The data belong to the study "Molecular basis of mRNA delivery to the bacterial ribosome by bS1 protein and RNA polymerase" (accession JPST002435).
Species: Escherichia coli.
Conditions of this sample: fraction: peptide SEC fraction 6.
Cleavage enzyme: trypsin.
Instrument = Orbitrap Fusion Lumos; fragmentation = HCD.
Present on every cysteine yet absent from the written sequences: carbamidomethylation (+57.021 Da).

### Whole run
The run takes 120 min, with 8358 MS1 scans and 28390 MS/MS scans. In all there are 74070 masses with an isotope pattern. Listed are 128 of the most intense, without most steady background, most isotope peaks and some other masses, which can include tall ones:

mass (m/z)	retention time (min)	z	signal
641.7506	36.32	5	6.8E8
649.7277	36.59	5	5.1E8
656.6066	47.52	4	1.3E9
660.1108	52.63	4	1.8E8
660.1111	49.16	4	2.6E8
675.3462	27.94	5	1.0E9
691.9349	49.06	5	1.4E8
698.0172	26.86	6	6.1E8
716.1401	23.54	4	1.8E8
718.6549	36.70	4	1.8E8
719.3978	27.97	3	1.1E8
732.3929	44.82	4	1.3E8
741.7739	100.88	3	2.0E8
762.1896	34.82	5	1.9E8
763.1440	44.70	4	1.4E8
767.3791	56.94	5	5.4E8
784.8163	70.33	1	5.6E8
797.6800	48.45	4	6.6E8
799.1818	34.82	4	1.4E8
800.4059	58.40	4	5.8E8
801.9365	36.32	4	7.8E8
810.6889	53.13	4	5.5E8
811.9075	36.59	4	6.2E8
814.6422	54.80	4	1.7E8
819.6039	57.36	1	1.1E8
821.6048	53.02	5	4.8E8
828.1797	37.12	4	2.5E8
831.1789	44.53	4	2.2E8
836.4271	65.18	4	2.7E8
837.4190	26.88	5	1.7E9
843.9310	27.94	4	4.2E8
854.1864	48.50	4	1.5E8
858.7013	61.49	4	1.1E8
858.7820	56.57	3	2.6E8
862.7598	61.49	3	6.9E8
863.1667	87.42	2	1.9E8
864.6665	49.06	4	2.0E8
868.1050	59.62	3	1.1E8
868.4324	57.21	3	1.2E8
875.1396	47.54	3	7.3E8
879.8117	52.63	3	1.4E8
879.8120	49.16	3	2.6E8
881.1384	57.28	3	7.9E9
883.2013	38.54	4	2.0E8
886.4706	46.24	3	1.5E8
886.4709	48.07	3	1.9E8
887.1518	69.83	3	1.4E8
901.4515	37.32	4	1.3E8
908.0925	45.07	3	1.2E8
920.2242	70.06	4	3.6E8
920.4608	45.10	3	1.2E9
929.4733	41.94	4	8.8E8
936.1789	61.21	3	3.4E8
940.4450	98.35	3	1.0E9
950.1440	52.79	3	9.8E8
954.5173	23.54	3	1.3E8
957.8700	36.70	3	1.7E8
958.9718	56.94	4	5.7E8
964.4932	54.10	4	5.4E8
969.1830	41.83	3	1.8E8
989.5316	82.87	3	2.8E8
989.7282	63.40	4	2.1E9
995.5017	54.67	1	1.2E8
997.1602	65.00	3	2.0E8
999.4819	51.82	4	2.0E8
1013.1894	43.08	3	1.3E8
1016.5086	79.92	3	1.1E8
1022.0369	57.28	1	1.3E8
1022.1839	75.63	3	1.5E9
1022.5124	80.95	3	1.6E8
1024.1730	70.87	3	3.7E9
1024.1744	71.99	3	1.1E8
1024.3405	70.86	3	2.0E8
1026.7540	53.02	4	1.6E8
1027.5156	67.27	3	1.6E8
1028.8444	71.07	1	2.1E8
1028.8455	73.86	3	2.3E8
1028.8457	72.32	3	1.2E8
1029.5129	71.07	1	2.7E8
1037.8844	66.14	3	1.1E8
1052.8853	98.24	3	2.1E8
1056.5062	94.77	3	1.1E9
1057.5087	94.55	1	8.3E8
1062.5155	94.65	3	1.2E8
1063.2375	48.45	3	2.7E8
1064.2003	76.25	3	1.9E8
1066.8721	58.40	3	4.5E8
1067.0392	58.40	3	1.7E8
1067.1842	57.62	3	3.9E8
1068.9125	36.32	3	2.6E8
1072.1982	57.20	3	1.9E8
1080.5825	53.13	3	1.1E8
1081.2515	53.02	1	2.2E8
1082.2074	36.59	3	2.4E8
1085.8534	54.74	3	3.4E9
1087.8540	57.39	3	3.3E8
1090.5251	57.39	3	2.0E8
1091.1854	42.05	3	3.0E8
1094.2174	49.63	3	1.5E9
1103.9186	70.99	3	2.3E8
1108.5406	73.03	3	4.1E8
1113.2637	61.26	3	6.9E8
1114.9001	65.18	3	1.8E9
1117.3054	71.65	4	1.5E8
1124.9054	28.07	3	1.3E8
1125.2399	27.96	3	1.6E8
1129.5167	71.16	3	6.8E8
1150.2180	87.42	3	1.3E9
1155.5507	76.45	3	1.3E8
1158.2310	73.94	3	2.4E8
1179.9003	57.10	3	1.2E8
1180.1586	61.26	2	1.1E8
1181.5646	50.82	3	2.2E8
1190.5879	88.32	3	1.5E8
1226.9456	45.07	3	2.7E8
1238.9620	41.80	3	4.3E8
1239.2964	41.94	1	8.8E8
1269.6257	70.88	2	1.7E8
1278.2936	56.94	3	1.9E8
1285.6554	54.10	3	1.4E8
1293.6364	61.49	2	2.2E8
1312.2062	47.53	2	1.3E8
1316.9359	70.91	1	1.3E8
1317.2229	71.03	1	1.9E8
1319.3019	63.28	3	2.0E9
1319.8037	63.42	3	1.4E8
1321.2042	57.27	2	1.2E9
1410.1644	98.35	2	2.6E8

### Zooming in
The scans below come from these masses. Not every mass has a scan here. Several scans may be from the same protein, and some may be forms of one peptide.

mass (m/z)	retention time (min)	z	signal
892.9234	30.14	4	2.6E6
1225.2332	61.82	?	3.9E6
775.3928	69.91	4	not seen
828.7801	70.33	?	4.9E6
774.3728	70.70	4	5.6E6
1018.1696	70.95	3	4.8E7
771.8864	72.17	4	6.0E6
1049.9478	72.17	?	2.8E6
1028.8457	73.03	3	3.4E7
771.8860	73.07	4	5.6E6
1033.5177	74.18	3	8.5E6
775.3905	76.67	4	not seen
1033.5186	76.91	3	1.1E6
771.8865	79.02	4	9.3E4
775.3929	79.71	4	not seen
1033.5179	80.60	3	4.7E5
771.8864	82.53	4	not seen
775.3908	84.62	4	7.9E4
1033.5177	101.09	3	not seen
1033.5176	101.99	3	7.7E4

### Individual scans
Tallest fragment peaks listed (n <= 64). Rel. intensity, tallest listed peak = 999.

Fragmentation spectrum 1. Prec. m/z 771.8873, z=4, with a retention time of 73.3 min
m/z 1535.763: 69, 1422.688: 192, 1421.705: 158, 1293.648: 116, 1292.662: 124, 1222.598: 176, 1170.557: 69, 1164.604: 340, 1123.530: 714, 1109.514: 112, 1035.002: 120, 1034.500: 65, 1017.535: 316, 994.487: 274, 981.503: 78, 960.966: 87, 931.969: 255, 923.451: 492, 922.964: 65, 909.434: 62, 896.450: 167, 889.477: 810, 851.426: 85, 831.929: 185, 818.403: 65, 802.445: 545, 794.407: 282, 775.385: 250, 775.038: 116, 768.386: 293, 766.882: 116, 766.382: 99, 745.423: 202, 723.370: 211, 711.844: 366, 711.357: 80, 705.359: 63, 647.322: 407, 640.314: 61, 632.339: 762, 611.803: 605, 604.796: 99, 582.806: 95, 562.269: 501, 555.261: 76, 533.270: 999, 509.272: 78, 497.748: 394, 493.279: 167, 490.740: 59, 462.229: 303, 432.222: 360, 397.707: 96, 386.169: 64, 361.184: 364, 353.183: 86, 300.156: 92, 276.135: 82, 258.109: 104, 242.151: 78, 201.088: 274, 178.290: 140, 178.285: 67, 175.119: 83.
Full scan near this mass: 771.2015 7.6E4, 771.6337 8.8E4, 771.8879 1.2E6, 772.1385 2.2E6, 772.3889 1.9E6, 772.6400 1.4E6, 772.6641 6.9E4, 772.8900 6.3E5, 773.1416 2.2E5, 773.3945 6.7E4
Call: HEIISE[Methyl]AEAEVAEIQEQFQSGLVTAGER 0.85
Labelled peaks:
175.119  y1
201.088  internal AE
242.151  internal IQ
258.109  internal QE
276.135  internal QF
300.156  internal AEV
353.183  b6-H2O++
361.184  y3
386.169  internal QEQ
397.707  b7++
432.222  y4
462.229  b8++
493.279  b4
497.748  b9++
509.272  y10++
533.270  y5
562.269  b10++
582.806  y11++
611.803  b11++
632.339  y6
647.322  b12++
705.359  b6-H2O
711.357  y13++
711.844  b13++
723.370  b6
745.423  y7
766.382  y14-H2O++
766.882  y14-H2O++ iso1
768.386  b14++
775.385  y14++
794.407  b7
802.445  y8
831.929  y15++
889.477  y9
896.450  y16++
922.964  y17-H2O++
923.451  b8
931.969  y17++
960.966  b17++
981.503  y18++
994.487  b9
1017.535  y10
1034.500  b18++
1035.002  b18++ iso1
1123.530  b10
1164.604  y11
1170.557  b21++
1222.598  b11
1292.662  y12
1293.648  b12
1421.705  y13
1422.688  b13
1535.763  b14

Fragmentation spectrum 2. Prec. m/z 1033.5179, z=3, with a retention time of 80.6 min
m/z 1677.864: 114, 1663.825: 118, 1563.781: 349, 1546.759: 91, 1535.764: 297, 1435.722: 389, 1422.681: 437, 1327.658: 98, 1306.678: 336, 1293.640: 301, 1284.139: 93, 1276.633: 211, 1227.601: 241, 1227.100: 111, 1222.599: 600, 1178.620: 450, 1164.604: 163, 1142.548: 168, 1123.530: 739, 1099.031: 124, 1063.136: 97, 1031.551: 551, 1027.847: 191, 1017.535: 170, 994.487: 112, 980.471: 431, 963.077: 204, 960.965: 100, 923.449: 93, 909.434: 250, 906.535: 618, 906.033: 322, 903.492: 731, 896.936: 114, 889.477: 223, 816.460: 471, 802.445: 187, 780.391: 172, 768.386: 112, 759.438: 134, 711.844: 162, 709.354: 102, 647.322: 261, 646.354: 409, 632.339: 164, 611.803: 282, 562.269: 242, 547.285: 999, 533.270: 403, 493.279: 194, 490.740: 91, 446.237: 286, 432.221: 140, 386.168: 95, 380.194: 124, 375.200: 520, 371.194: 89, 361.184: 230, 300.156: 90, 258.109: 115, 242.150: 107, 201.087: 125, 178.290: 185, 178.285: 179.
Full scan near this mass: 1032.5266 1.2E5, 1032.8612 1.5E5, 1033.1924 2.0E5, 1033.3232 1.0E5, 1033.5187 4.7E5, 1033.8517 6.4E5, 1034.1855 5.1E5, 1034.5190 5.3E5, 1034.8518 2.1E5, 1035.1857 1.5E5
Against scan 1, the neutral mass is about 14.01 Da heavier. Recurring here: that scan's b11++, b12, b12++, b13, b13++, b14, b14++ and b17++. Moved by the same mass: that scan's y3 to 375.200, y4 to 446.237, y5 to 547.285, y6 to 646.354, y7 to 759.438.
Call: HEIISEAEAE[Methyl]VAEIQEQFQSGLVTAGE[Methyl]R 0.80
Labelled peaks:
201.087  internal EA
242.150  internal IQ
258.109  internal QE
300.156  internal VAE
371.194  internal EIQ
375.200  y3
380.194  b3
386.168  internal QEQ
446.237  y4
490.740  b9++
493.279  b4
547.285  y5
562.269  b10++
611.803  b11++
646.354  y6
647.322  b12++
709.354  b6
711.844  b13++
759.438  y7
768.386  b14++
780.391  b7
816.460  y8
896.936  b16++
903.492  y9
909.434  b8
960.965  b17++
980.471  b9
1027.847  prec-NH3+++
1031.551  y10
1123.530  b10
1178.620  y11
1222.599  b11
1227.100  b22++
1227.601  b22++ iso1
1276.633  b23++
1293.640  b12
1306.678  y12
1422.681  b13
1435.722  y13
1535.764  b14
1546.759  y14-NH3
1563.781  y14
1663.825  b15

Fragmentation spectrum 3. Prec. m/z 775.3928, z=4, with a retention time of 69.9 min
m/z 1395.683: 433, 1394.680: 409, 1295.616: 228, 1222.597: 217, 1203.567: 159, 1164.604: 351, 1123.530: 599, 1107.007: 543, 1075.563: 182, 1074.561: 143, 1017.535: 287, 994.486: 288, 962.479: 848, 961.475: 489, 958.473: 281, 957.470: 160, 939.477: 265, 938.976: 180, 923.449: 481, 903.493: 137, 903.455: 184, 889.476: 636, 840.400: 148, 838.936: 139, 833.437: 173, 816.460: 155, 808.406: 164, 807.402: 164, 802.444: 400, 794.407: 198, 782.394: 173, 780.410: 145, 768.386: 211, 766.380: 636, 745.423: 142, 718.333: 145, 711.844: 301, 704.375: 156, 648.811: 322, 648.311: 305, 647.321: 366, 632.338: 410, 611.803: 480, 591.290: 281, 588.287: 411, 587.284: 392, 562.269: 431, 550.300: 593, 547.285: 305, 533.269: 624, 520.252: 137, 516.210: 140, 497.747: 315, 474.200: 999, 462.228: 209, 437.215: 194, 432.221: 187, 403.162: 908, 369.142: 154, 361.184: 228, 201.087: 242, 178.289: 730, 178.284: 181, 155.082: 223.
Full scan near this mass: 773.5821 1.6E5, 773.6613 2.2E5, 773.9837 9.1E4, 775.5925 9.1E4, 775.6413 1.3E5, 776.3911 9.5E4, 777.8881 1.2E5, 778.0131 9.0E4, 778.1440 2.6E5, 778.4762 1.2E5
Call: HE[Methyl]IISEAEAEVAEIQE[Methyl]QFQSGLVTAGER 0.40; alternatively HEIISE[Methyl]AEAEVAEIQE[Methyl]QFQSGLVTAGER 0.40
Labelled peaks (top candidate):
361.184  y3
432.221  y4
462.228  b8++
497.747  b9++
533.269  y5
562.269  b10++
611.803  b11++
632.338  y6
647.321  b12++
711.844  b13++
745.423  y7
768.386  b14++
782.394  y14++
794.407  b7
802.444  y8
838.936  y15++
889.476  y9
903.455  y16++
923.449  b8
938.976  y17++
939.477  y17++ iso1
994.486  b9
1017.535  y10
1123.530  b10
1164.604  y11
1222.597  b11

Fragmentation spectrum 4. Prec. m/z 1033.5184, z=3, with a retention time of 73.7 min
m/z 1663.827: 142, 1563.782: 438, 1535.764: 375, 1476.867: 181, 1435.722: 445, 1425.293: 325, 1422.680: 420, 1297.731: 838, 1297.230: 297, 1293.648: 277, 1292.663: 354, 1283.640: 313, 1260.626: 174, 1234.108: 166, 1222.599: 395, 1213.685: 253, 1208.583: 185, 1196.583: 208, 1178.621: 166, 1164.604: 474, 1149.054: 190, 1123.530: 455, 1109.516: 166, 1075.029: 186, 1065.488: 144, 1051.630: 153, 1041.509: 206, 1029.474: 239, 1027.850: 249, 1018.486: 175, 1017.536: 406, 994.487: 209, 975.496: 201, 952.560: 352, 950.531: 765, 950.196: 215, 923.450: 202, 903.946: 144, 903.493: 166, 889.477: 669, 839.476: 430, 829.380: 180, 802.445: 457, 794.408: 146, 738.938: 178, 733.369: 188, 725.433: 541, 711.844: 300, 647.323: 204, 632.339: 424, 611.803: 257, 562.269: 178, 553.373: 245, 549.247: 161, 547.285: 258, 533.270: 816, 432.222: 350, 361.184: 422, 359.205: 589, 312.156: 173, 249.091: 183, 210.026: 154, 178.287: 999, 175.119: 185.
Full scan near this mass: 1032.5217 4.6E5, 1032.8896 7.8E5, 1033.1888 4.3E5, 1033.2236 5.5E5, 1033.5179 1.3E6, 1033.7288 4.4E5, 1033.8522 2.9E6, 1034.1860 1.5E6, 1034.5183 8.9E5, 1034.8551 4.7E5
Call: HEIISE[Methyl]AEAEVAEIQE[Methyl]QFQSGLVTAGER 0.40; alternatively HE[Methyl]IISEAEAEVAEIQE[Methyl]QFQSGLVTAGER 0.40
Labelled peaks (top candidate):
175.119  y1
361.184  y3
432.222  y4
533.270  y5
562.269  b10++
611.803  b11++
632.339  y6
647.323  b12++
711.844  b13++
794.408  b7
802.445  y8
889.477  y9
903.946  b16++
923.450  b8
994.487  b9
1017.536  y10
1027.850  prec-NH3+++
1041.509  b18++
1123.530  b10
1149.054  b20++
1164.604  y11
1222.599  b11
1234.108  b22++
1283.640  b23++
1292.663  y12
1293.648  b12
1422.680  b13
1435.722  y13
1535.764  b14
1563.782  y14
1663.827  b15

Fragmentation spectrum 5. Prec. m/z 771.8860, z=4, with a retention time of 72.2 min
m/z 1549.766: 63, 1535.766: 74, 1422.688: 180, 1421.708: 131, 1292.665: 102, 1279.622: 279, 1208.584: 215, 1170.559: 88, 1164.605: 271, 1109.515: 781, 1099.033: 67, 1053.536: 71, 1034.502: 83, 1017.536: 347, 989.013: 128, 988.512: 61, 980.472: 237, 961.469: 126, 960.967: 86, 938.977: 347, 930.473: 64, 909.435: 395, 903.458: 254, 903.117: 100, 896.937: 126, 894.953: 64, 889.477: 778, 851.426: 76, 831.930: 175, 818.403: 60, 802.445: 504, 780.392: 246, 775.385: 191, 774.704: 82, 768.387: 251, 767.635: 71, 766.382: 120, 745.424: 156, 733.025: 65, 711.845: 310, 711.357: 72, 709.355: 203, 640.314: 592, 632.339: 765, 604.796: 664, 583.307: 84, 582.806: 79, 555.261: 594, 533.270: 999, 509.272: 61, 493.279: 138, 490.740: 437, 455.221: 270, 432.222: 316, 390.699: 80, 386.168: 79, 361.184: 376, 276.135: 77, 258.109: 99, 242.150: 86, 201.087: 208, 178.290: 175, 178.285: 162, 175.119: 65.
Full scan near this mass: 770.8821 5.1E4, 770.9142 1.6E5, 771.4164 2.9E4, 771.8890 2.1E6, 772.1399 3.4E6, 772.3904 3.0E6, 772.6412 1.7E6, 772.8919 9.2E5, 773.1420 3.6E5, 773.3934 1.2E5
Same precursor as scan 1. A modification may sit on another residue here, which would move the fragments between the two sites. Shared peaks include that scan's y10++, y11, y11++, y12, y13, y13++, y14++ and y15++.
Call: HEIISEAEAEVAE[Methyl]IQEQFQSGLVTAGER 0.90
Labelled peaks:
175.119  y1
201.087  internal EA
242.150  internal IQ
258.109  internal QE
276.135  internal QF
361.184  y3
386.168  internal QEQ
390.699  b7++
432.222  y4
455.221  b8++
490.740  b9++
493.279  b4
509.272  y10++
533.270  y5
555.261  b10++
582.806  y11++
583.307  y11++ iso1
604.796  b11++
632.339  y6
640.314  b12++
709.355  b6
711.357  y13++
711.845  b13++
745.424  y7
766.382  y14-H2O++
767.635  prec-NH3++++
768.387  b14++
775.385  y14++
780.392  b7
802.445  y8
831.930  y15++
889.477  y9
894.953  y16-NH3++
896.937  b16++
903.458  y16++
909.435  b8
930.473  y17-NH3++
938.977  y17++
960.967  b17++
961.469  b17++ iso1
980.472  b9
988.512  y18++
989.013  y18++ iso1
1017.536  y10
1034.502  b18++
1109.515  b10
1164.605  y11
1170.559  b21++
1208.584  b11
1279.622  b12
1292.665  y12
1421.708  y13
1422.688  b13
1535.766  b14
1549.766  y14

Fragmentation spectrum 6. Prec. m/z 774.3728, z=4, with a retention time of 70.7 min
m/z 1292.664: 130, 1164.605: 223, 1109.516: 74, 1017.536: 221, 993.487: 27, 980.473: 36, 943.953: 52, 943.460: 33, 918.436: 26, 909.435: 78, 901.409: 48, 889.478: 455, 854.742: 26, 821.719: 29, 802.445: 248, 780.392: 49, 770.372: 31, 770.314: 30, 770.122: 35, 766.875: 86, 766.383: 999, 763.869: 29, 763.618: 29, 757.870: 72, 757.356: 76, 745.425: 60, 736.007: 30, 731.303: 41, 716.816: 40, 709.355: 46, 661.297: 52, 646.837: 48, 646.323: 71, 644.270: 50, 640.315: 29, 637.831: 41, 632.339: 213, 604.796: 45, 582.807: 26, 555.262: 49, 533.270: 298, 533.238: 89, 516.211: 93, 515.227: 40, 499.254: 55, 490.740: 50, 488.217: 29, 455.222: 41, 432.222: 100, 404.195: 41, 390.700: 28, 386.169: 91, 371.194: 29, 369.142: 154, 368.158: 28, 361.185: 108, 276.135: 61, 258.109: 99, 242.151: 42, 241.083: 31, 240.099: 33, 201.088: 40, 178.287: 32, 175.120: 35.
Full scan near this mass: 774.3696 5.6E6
Against scan 1, the neutral mass is about 9.94 Da heavier. Shared peaks include that scan's y6, y7, y8, y9, y10, y11, y11++ and y12.
Call: HEIISEAEAEVAEIQEQFQSGLVTAGER with an aluminium ion in place of three protons (+23.958 Da); the site is not settled 0.90
Labelled peaks:
175.120  y1
201.088  internal EA
240.099  internal AGE-H2O
242.151  internal IQ
258.109  internal AGE
276.135  internal QF
361.185  y3
371.194  internal EIQ
390.700  b7++
404.195  internal QFQ
432.222  y4
455.222  b8++
490.740  b9++
533.270  y5
555.262  b10++
582.807  y11++
604.796  b11++
632.339  y6
637.831  y12-H2O++
640.315  b12++
646.837  y12++
709.355  b6
745.425  y7
770.122  prec-NH3++++
770.372  prec-NH3++++ iso1
780.392  b7
802.445  y8
889.478  y9
909.435  b8
943.953  y17++
980.473  b9
993.487  y18++
1017.536  y10
1109.516  b10
1164.605  y11
1292.664  y12

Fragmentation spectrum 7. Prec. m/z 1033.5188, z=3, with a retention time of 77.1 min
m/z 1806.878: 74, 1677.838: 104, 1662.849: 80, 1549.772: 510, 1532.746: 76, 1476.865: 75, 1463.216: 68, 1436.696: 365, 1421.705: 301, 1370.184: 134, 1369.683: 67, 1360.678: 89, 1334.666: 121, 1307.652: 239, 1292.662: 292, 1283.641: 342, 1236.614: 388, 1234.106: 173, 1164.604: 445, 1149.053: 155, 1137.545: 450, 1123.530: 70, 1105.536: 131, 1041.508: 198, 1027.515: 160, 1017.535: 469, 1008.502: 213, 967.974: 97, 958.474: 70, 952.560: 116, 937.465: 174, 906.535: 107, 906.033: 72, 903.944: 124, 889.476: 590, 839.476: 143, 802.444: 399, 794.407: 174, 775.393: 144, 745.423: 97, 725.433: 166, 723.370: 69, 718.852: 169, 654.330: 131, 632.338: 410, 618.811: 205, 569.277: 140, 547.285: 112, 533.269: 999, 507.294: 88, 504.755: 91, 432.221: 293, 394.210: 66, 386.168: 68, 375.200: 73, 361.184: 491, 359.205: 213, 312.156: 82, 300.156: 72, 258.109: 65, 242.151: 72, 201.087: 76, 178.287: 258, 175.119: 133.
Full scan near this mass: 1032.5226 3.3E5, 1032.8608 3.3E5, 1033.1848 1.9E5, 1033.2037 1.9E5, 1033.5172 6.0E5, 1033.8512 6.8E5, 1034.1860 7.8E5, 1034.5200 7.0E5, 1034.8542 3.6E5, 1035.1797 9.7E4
Relative to scan 1, this peptide measures about 14.01 Da heavier. Shared peaks include scan 1's y6, y7, y8, y9, y10, y11, y12 and y13. Shifted by that mass, divided by the ion's charge: scan 1's b4 to 507.294, b8 to 937.465, b9 to 1008.502, b9++ to 504.755, b10 to 1137.545.
Call: HE[Methyl]IISEAE[Methyl]AEVAEIQEQFQSGLVTAGER 0.85
Labelled peaks:
175.119  y1
201.087  internal EA
242.151  internal IQ
258.109  internal QE
300.156  internal AEV
361.184  y3
386.168  internal QEQ
394.210  b3
432.221  y4
504.755  b9++
507.294  b4
533.269  y5
569.277  b10++
618.811  b11++
632.338  y6
654.330  b12++
718.852  b13++
723.370  b6
745.423  y7
775.393  b14++
794.407  b7
802.444  y8
889.476  y9
903.944  b16++
937.465  b8
967.974  b17++
1008.502  b9
1017.535  y10
1027.515  prec-H2O+++
1041.508  b18++
1105.536  b19++
1137.545  b10
1149.053  b20++
1164.604  y11
1234.106  b22++
1236.614  b11
1283.641  b23++
1292.662  y12
1307.652  b12
1360.678  b25-H2O++
1369.683  b25++
1370.184  b25++ iso1
1421.705  y13
1436.696  b13
1532.746  y14-NH3
1549.772  b14
1662.849  y15
1677.838  b15
1806.878  b16

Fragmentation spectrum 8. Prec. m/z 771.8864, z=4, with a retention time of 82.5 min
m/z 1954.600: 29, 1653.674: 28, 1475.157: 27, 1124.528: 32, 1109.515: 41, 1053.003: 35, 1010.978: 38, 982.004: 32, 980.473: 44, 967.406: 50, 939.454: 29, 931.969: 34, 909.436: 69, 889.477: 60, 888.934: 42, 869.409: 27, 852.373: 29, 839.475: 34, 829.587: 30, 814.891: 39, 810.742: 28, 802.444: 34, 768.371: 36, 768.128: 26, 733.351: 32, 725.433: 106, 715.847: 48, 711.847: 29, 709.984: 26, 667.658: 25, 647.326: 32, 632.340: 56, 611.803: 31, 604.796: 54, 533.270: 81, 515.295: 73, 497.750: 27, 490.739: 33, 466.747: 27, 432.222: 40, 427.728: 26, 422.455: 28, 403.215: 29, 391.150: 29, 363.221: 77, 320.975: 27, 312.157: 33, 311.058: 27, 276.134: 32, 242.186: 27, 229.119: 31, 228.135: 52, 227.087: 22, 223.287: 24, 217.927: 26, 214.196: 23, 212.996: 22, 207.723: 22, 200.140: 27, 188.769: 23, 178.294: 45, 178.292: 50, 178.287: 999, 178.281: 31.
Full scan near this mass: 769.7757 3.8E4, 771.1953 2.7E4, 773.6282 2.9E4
Call: HEIISEAEAEVAE[Methyl]IQEQFQSGLVTAGER 0.15; alternatively HEIISEAEAE[Methyl]VAEIQEQFQSGLVTAGER 0.10
Labelled peaks (top candidate):
432.222  y4
490.739  b9++
533.270  y5
604.796  b11++
632.340  y6
711.847  b13++
802.444  y8
889.477  y9
909.436  b8
980.473  b9
1109.515  b10

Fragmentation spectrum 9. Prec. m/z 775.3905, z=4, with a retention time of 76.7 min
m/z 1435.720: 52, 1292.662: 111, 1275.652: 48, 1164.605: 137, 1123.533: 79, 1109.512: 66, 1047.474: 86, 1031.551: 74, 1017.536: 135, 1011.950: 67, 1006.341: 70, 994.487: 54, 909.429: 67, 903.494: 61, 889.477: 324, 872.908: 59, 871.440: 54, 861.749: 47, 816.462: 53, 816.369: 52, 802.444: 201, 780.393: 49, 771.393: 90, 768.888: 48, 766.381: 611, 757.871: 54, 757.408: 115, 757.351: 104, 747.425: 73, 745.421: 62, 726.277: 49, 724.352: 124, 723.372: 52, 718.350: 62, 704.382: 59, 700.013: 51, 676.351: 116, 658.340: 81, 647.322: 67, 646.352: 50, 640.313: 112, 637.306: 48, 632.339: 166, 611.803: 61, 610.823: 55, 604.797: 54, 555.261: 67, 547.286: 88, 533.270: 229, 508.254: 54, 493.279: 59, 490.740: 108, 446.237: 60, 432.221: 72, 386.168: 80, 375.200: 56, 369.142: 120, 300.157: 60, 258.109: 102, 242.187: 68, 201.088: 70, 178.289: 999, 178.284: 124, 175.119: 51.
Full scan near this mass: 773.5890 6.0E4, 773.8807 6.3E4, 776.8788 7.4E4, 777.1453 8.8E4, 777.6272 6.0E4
The same neutral mass as scan 7, in a different charge state and at about the same time. A modification may sit on another residue here, which would move the fragments between the two sites. Shared peaks include that scan's y5, y6, y7, y8, y9, y10, y11 and y12.
Call: HEIISEAEAEVAE[Methyl]IQE[Methyl]QFQSGLVTAGER 0.65; alternatively HEIISEAEAE[Methyl]VAEIQE[Methyl]QFQSGLVTAGER 0.10
Labelled peaks (top candidate):
175.119  y1
258.109  internal AGE
300.157  internal AEV
432.221  y4
490.740  b9++
493.279  b4
533.270  y5
555.261  b10++
604.797  b11++
632.339  y6
640.313  b12++
745.421  y7
780.393  b7
802.444  y8
889.477  y9
909.429  b8
1017.536  y10
1109.512  b10
1164.605  y11
1292.662  y12
1435.720  y13

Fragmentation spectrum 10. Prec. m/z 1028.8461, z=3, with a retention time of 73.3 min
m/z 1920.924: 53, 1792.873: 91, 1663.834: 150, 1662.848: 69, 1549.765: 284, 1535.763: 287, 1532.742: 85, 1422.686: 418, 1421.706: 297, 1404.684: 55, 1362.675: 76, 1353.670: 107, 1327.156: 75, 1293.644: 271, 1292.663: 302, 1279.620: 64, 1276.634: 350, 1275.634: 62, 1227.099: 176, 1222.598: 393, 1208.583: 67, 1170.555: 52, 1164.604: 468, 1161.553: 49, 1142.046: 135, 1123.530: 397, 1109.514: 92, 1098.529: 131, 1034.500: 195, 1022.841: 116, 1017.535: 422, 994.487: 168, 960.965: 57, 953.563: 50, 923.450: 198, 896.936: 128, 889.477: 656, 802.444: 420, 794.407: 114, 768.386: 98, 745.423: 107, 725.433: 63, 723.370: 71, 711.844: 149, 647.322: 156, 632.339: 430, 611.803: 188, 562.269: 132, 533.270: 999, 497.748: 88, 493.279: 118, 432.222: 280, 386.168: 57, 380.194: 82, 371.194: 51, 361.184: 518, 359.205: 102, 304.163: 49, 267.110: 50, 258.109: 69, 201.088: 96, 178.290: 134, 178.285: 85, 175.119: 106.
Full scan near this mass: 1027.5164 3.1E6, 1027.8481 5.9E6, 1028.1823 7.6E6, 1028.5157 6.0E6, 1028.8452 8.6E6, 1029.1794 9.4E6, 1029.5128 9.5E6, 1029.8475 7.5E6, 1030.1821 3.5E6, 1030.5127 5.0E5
The same neutral mass as scan 5, at another charge. A modification may sit on another residue here, which would move the fragments between the two sites. The peaks in common include scan 5's y7, y8, y9, y10, y11, y12, y13 and y14.
Call: HEIISE[Methyl]AEAEVAEIQEQFQSGLVTAGER 0.85
Labelled peaks:
175.119  y1
201.088  internal AE
258.109  internal QE
267.110  b2
304.163  y2
361.184  y3
371.194  internal EIQ
380.194  b3
386.168  internal QEQ
432.222  y4
493.279  b4
497.748  b9++
533.270  y5
562.269  b10++
611.803  b11++
632.339  y6
647.322  b12++
711.844  b13++
723.370  b6
745.423  y7
768.386  b14++
794.407  b7
802.444  y8
889.477  y9
896.936  b16++
923.450  b8
960.965  b17++
994.487  b9
1017.535  y10
1022.841  prec-H2O+++
1034.500  b18++
1098.529  b19++
1123.530  b10
1142.046  b20++
1161.553  b21-H2O++
1164.604  y11
1170.555  b21++
1222.598  b11
1227.099  b22++
1275.634  b12-H2O
1276.634  b23++
1292.663  y12
1293.644  b12
1327.156  b24++
1353.670  b25-H2O++
1362.675  b25++
1421.706  y13
1422.686  b13
1532.742  y14-NH3
1535.763  b14
1549.765  y14
1662.848  y15
1663.834  b15
1792.873  b16
1920.924  b17

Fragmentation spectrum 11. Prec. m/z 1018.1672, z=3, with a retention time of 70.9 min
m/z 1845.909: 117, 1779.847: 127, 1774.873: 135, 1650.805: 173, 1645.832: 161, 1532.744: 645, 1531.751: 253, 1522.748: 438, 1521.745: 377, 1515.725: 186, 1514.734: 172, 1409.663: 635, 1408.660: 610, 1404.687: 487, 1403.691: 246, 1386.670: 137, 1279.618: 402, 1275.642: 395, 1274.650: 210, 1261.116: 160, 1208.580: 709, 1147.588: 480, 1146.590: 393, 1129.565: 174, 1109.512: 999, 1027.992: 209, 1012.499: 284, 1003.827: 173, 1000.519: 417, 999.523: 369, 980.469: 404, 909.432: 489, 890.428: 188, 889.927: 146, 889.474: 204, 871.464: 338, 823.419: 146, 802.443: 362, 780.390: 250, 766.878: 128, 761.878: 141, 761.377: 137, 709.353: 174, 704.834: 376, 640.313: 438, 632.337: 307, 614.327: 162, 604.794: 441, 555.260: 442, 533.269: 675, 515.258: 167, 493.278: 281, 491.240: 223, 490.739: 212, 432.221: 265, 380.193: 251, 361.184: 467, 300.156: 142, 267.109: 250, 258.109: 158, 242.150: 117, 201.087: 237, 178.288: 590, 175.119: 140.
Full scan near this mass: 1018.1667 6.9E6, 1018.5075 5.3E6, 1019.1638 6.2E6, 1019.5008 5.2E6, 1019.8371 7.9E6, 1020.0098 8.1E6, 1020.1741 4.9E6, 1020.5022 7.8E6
Compared with scan 5, this peptide measures about 32.04 Da lighter. Recurring here: that scan's b12, b12++, y1, y3, y4, y5, y6 and y8.
Call: HEIISEAEAEVAEIQEQFQS[Dehydrated]GLVTAGER 0.85
Labelled peaks:
175.119  y1
201.087  internal EA
242.150  internal IQ
258.109  internal QE
267.109  b2
300.156  internal AEV
361.184  y3
380.193  b3
432.221  y4
490.739  b9++
491.240  b9++ iso1
493.278  b4
515.258  y5-H2O
533.269  y5
555.260  b10++
604.794  b11++
614.327  y6-H2O
632.337  y6
640.313  b12++
704.834  b13++
709.353  b6
761.377  b14++
761.878  b14++ iso1
780.390  b7
802.443  y8
871.464  y9
889.927  b16++
890.428  b16++ iso1
909.432  b8
980.469  b9
999.523  y10
1000.519  y10 iso1
1012.499  prec-NH3+++
1109.512  b10
1129.565  y11-NH3
1146.590  y11
1147.588  y11 iso1
1208.580  b11
1274.650  y12
1279.618  b12
1386.670  y13-NH3
1403.691  y13
1408.660  b13
1409.663  b13 iso1
1514.734  y14-NH3
1515.725  y14-NH3 iso1
1521.745  b14
1522.748  b14 iso1
1531.751  y14

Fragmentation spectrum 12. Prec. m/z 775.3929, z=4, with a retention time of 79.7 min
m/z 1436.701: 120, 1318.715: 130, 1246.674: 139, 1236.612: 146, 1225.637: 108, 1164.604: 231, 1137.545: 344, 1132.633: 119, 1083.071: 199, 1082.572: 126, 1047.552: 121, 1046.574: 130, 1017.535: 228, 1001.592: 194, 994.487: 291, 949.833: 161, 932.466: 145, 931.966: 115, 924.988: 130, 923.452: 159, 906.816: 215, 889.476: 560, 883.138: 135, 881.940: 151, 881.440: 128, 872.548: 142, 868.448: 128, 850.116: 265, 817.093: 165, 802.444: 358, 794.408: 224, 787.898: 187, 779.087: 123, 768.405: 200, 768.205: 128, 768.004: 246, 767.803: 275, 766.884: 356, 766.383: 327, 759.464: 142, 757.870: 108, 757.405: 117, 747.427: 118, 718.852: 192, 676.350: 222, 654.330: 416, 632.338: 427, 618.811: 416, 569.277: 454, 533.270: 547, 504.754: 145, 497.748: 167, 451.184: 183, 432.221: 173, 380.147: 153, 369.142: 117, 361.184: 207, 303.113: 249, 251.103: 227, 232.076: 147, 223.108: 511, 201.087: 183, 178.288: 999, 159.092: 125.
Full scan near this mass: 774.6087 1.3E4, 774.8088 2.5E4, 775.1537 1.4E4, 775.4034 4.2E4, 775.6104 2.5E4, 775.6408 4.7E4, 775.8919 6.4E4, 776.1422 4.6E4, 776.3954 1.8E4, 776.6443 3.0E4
Call: HE[Methyl]IISEAEAE[Methyl]VAEIQEQFQSGLVTAGER 0.40; alternatively HEIISE[Methyl]AEAE[Methyl]VAEIQEQFQSGLVTAGER 0.40
Labelled peaks (top candidate):
201.087  internal EA
361.184  y3
432.221  y4
497.748  b9++
533.270  y5
569.277  b10++
618.811  b11++
632.338  y6
654.330  b12++
718.852  b13++
766.383  b14-H2O++
766.884  b14-H2O++ iso1
794.408  b7
802.444  y8
889.476  y9
923.452  b8
931.966  y17++
932.466  y17++ iso1
994.487  b9
1017.535  y10
1137.545  b10
1164.604  y11
1236.612  b11
1436.701  b13

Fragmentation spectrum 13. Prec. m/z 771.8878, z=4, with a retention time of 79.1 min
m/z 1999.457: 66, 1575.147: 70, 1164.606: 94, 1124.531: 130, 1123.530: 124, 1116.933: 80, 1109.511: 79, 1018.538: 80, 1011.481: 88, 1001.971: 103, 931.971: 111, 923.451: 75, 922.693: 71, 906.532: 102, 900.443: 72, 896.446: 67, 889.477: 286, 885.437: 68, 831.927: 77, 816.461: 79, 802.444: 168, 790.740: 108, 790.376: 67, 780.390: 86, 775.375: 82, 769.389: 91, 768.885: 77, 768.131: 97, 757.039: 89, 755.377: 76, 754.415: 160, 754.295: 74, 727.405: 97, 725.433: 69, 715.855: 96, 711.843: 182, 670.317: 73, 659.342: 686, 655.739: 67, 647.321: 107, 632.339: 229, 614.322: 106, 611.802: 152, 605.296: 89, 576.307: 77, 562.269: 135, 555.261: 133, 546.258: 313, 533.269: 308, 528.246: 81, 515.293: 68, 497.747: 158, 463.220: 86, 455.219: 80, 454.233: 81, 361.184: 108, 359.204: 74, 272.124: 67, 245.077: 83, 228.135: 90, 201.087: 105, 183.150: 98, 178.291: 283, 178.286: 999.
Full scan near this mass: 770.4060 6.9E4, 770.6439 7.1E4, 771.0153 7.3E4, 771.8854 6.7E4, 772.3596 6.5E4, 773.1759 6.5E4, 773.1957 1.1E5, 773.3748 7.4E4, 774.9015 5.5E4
Same precursor as scan 1, but 6 min later. A modification may sit on another residue here, which would move the fragments between the two sites. Shared peaks include scan 1's y5, y6, y8, y9, y11, y15++, y16++ and y17++.
Call: HEIISEAE[Methyl]AEVAEIQEQFQSGLVTAGER 0.70; alternatively HE[Methyl]IISEAEAEVAEIQEQFQSGLVTAGER 0.10
Labelled peaks (top candidate):
361.184  y3
497.747  b9++
533.269  y5
562.269  b10++
611.802  b11++
614.322  y6-H2O
632.339  y6
647.321  b12++
711.843  b13++
727.405  y7-H2O
780.390  b7
802.444  y8
831.927  y15++
889.477  y9
896.446  y16++
923.451  b8
931.971  y17++
1123.530  b10
1124.531  b10 iso1
1164.606  y11

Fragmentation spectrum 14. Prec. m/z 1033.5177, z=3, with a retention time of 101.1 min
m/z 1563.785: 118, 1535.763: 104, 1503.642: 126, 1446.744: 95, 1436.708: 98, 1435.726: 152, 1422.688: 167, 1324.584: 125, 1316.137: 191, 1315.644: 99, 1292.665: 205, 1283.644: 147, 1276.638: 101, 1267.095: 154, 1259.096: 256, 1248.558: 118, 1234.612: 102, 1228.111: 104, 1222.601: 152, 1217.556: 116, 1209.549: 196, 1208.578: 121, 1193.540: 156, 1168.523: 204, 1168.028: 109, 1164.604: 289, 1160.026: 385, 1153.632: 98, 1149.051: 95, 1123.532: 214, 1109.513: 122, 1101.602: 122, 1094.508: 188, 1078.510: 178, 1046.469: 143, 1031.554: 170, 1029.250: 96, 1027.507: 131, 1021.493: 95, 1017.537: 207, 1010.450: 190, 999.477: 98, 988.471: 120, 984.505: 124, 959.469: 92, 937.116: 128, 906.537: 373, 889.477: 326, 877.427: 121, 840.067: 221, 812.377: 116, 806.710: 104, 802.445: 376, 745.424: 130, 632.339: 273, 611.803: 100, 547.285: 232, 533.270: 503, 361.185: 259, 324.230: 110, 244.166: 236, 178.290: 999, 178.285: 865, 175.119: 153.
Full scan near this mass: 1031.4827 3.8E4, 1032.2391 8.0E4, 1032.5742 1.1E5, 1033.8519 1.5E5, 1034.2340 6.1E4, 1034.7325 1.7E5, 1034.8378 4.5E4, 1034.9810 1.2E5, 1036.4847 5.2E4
Call: HEIISEAE[Methyl]AEVAEIQE[Methyl]QFQSGLVTAGER 0.20; alternatively HE[Methyl]IISEAEAEVAEIQE[Methyl]QFQSGLVTAGER 0.20; alternatively HEIISE[Methyl]AEAEVAEIQE[Methyl]QFQSGLVTAGER 0.20; alternatively HEIISEAEAE[Methyl]VAEIQE[Methyl]QFQSGLVTAGER 0.20
Labelled peaks (top candidate):
175.119  y1
361.185  y3
533.270  y5
611.803  b11++
632.339  y6
745.424  y7
802.445  y8
889.477  y9
959.469  b17-NH3++
1017.537  y10
1027.507  prec-H2O+++
1123.532  b10
1149.051  b20++
1164.604  y11
1222.601  b11
1283.644  b23++
1292.665  y12
1422.688  b13
1435.726  y13
1535.763  b14
1563.785  y14

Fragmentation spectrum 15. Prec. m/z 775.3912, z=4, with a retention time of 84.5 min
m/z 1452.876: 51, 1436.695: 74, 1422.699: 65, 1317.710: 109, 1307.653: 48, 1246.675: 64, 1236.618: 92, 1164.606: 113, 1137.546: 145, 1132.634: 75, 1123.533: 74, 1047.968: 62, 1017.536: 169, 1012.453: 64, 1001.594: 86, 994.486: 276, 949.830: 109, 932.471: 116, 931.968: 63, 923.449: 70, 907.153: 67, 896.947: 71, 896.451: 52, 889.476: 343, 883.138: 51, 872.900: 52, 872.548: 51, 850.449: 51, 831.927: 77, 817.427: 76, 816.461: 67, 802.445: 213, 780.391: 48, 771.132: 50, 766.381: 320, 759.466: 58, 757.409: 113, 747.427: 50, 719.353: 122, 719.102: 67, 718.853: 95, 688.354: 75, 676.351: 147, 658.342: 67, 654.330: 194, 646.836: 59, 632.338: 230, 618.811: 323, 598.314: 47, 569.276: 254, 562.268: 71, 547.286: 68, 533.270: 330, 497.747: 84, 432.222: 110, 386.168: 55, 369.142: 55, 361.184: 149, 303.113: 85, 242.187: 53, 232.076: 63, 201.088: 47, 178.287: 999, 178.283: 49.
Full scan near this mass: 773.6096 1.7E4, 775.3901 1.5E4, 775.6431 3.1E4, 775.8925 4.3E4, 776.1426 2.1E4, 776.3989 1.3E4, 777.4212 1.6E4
Same neutral mass as scan 7, in a different charge state, but 7 min later. A modification may sit on another residue here, which would move the fragments between the two sites. The peaks in common include scan 7's y3, y4, y5, y6, y8, y9, y10 and y11.
Call: HEIISEAE[Methyl]AE[Methyl]VAEIQEQFQSGLVTAGER 0.75; alternatively HEIISE[Methyl]AEAE[Methyl]VAEIQEQFQSGLVTAGER 0.05; alternatively HE[Methyl]IISEAEAE[Methyl]VAEIQEQFQSGLVTAGER 0.05
Labelled peaks (top candidate):
201.088  internal EA
361.184  y3
386.168  internal QEQ
432.222  y4
497.747  b9++
533.270  y5
569.276  b10++
618.811  b11++
632.338  y6
646.836  y12++
654.330  b12++
718.853  b13++
719.353  b13++ iso1
771.132  prec-NH3++++
780.391  b7
802.445  y8
831.927  y15++
889.476  y9
896.451  y16++
896.947  y16++ iso1
923.449  b8
931.968  y17++
932.471  y17++ iso1
994.486  b9
1017.536  y10
1137.546  b10
1164.606  y11
1236.618  b11
1307.653  b12
1436.695  b13

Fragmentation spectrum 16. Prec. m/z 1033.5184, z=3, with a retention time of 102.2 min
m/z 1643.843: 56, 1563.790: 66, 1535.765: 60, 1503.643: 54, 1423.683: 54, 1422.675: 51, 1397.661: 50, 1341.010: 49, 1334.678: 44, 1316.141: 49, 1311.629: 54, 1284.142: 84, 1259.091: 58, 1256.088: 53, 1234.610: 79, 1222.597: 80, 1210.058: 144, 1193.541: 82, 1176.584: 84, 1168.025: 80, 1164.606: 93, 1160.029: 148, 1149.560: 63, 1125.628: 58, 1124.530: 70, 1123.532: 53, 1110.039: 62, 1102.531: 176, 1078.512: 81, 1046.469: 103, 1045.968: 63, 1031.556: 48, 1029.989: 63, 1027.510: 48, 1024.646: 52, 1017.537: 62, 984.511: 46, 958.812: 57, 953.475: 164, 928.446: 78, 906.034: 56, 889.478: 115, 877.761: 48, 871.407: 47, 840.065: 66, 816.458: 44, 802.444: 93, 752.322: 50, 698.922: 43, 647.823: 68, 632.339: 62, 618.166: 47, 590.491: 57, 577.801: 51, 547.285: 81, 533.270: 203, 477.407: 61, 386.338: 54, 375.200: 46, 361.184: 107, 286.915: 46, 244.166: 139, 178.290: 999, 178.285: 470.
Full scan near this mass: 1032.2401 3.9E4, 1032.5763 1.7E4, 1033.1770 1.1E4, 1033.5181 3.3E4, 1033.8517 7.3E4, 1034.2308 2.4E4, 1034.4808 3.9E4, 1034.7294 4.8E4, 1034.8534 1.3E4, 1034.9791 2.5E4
Call: HE[Methyl]IISEAEAEVAEIQE[Methyl]QFQSGLVTAGER 0.10; alternatively HEIISE[Methyl]AEAEVAEIQE[Methyl]QFQSGLVTAGER 0.10; alternatively HEIISEAE[Methyl]AEVAEIQE[Methyl]QFQSGLVTAGER 0.10; alternatively HEIISEAEAE[Methyl]VAEIQE[Methyl]QFQSGLVTAGER 0.10
Labelled peaks (top candidate):
361.184  y3
533.270  y5
632.339  y6
802.444  y8
889.478  y9
1017.537  y10
1027.510  prec-H2O+++
1123.532  b10
1124.530  b10 iso1
1164.606  y11
1222.597  b11
1422.675  b13
1423.683  b13 iso1
1535.765  b14
1563.790  y14

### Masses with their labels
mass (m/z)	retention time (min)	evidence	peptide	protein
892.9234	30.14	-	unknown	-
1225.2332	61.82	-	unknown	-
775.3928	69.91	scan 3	HE[Methyl]IISEAEAEVAEIQE[Methyl]QFQSGLVTAGER (only a guess)	rpoC, if the peptide is right
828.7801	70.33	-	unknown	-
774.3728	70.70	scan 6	HEIISEAEAEVAEIQEQFQSGLVTAGER + an aluminium ion in place of three protons (+23.958 Da) (site open)	rpoC
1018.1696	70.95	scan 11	HEIISEAEAEVAEIQEQFQS[Dehydrated]GLVTAGER	rpoC
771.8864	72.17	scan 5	HEIISEAEAEVAE[Methyl]IQEQFQSGLVTAGER	rpoC
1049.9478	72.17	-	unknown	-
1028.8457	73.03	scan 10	HEIISE[Methyl]AEAEVAEIQEQFQSGLVTAGER	rpoC
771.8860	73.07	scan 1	HEIISE[Methyl]AEAEVAEIQEQFQSGLVTAGER	rpoC
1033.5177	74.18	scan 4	HEIISE[Methyl]AEAEVAEIQE[Methyl]QFQSGLVTAGER (site uncertain)	rpoC
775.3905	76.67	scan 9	HEIISEAEAEVAE[Methyl]IQE[Methyl]QFQSGLVTAGER (uncertain)	rpoC, if the peptide is right
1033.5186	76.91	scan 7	HE[Methyl]IISEAE[Methyl]AEVAEIQEQFQSGLVTAGER	rpoC
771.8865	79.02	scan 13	HEIISEAE[Methyl]AEVAEIQEQFQSGLVTAGER (uncertain)	rpoC, if the peptide is right
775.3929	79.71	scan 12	HE[Methyl]IISEAEAE[Methyl]VAEIQEQFQSGLVTAGER (only a guess)	rpoC, if the peptide is right
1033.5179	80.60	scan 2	HEIISEAEAE[Methyl]VAEIQEQFQSGLVTAGE[Methyl]R (uncertain)	rpoC, if the peptide is right
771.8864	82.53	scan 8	HEIISEAEAEVAE[Methyl]IQEQFQSGLVTAGER (only a guess)	rpoC, if the peptide is right
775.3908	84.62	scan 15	HEIISEAE[Methyl]AE[Methyl]VAEIQEQFQSGLVTAGER (site uncertain)	rpoC
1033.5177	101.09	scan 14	HEIISEAE[Methyl]AEVAEIQE[Methyl]QFQSGLVTAGER (site uncertain)	rpoC
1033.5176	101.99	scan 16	HE[Methyl]IISEAEAEVAEIQE[Methyl]QFQSGLVTAGER (only a guess)	rpoC, if the peptide is right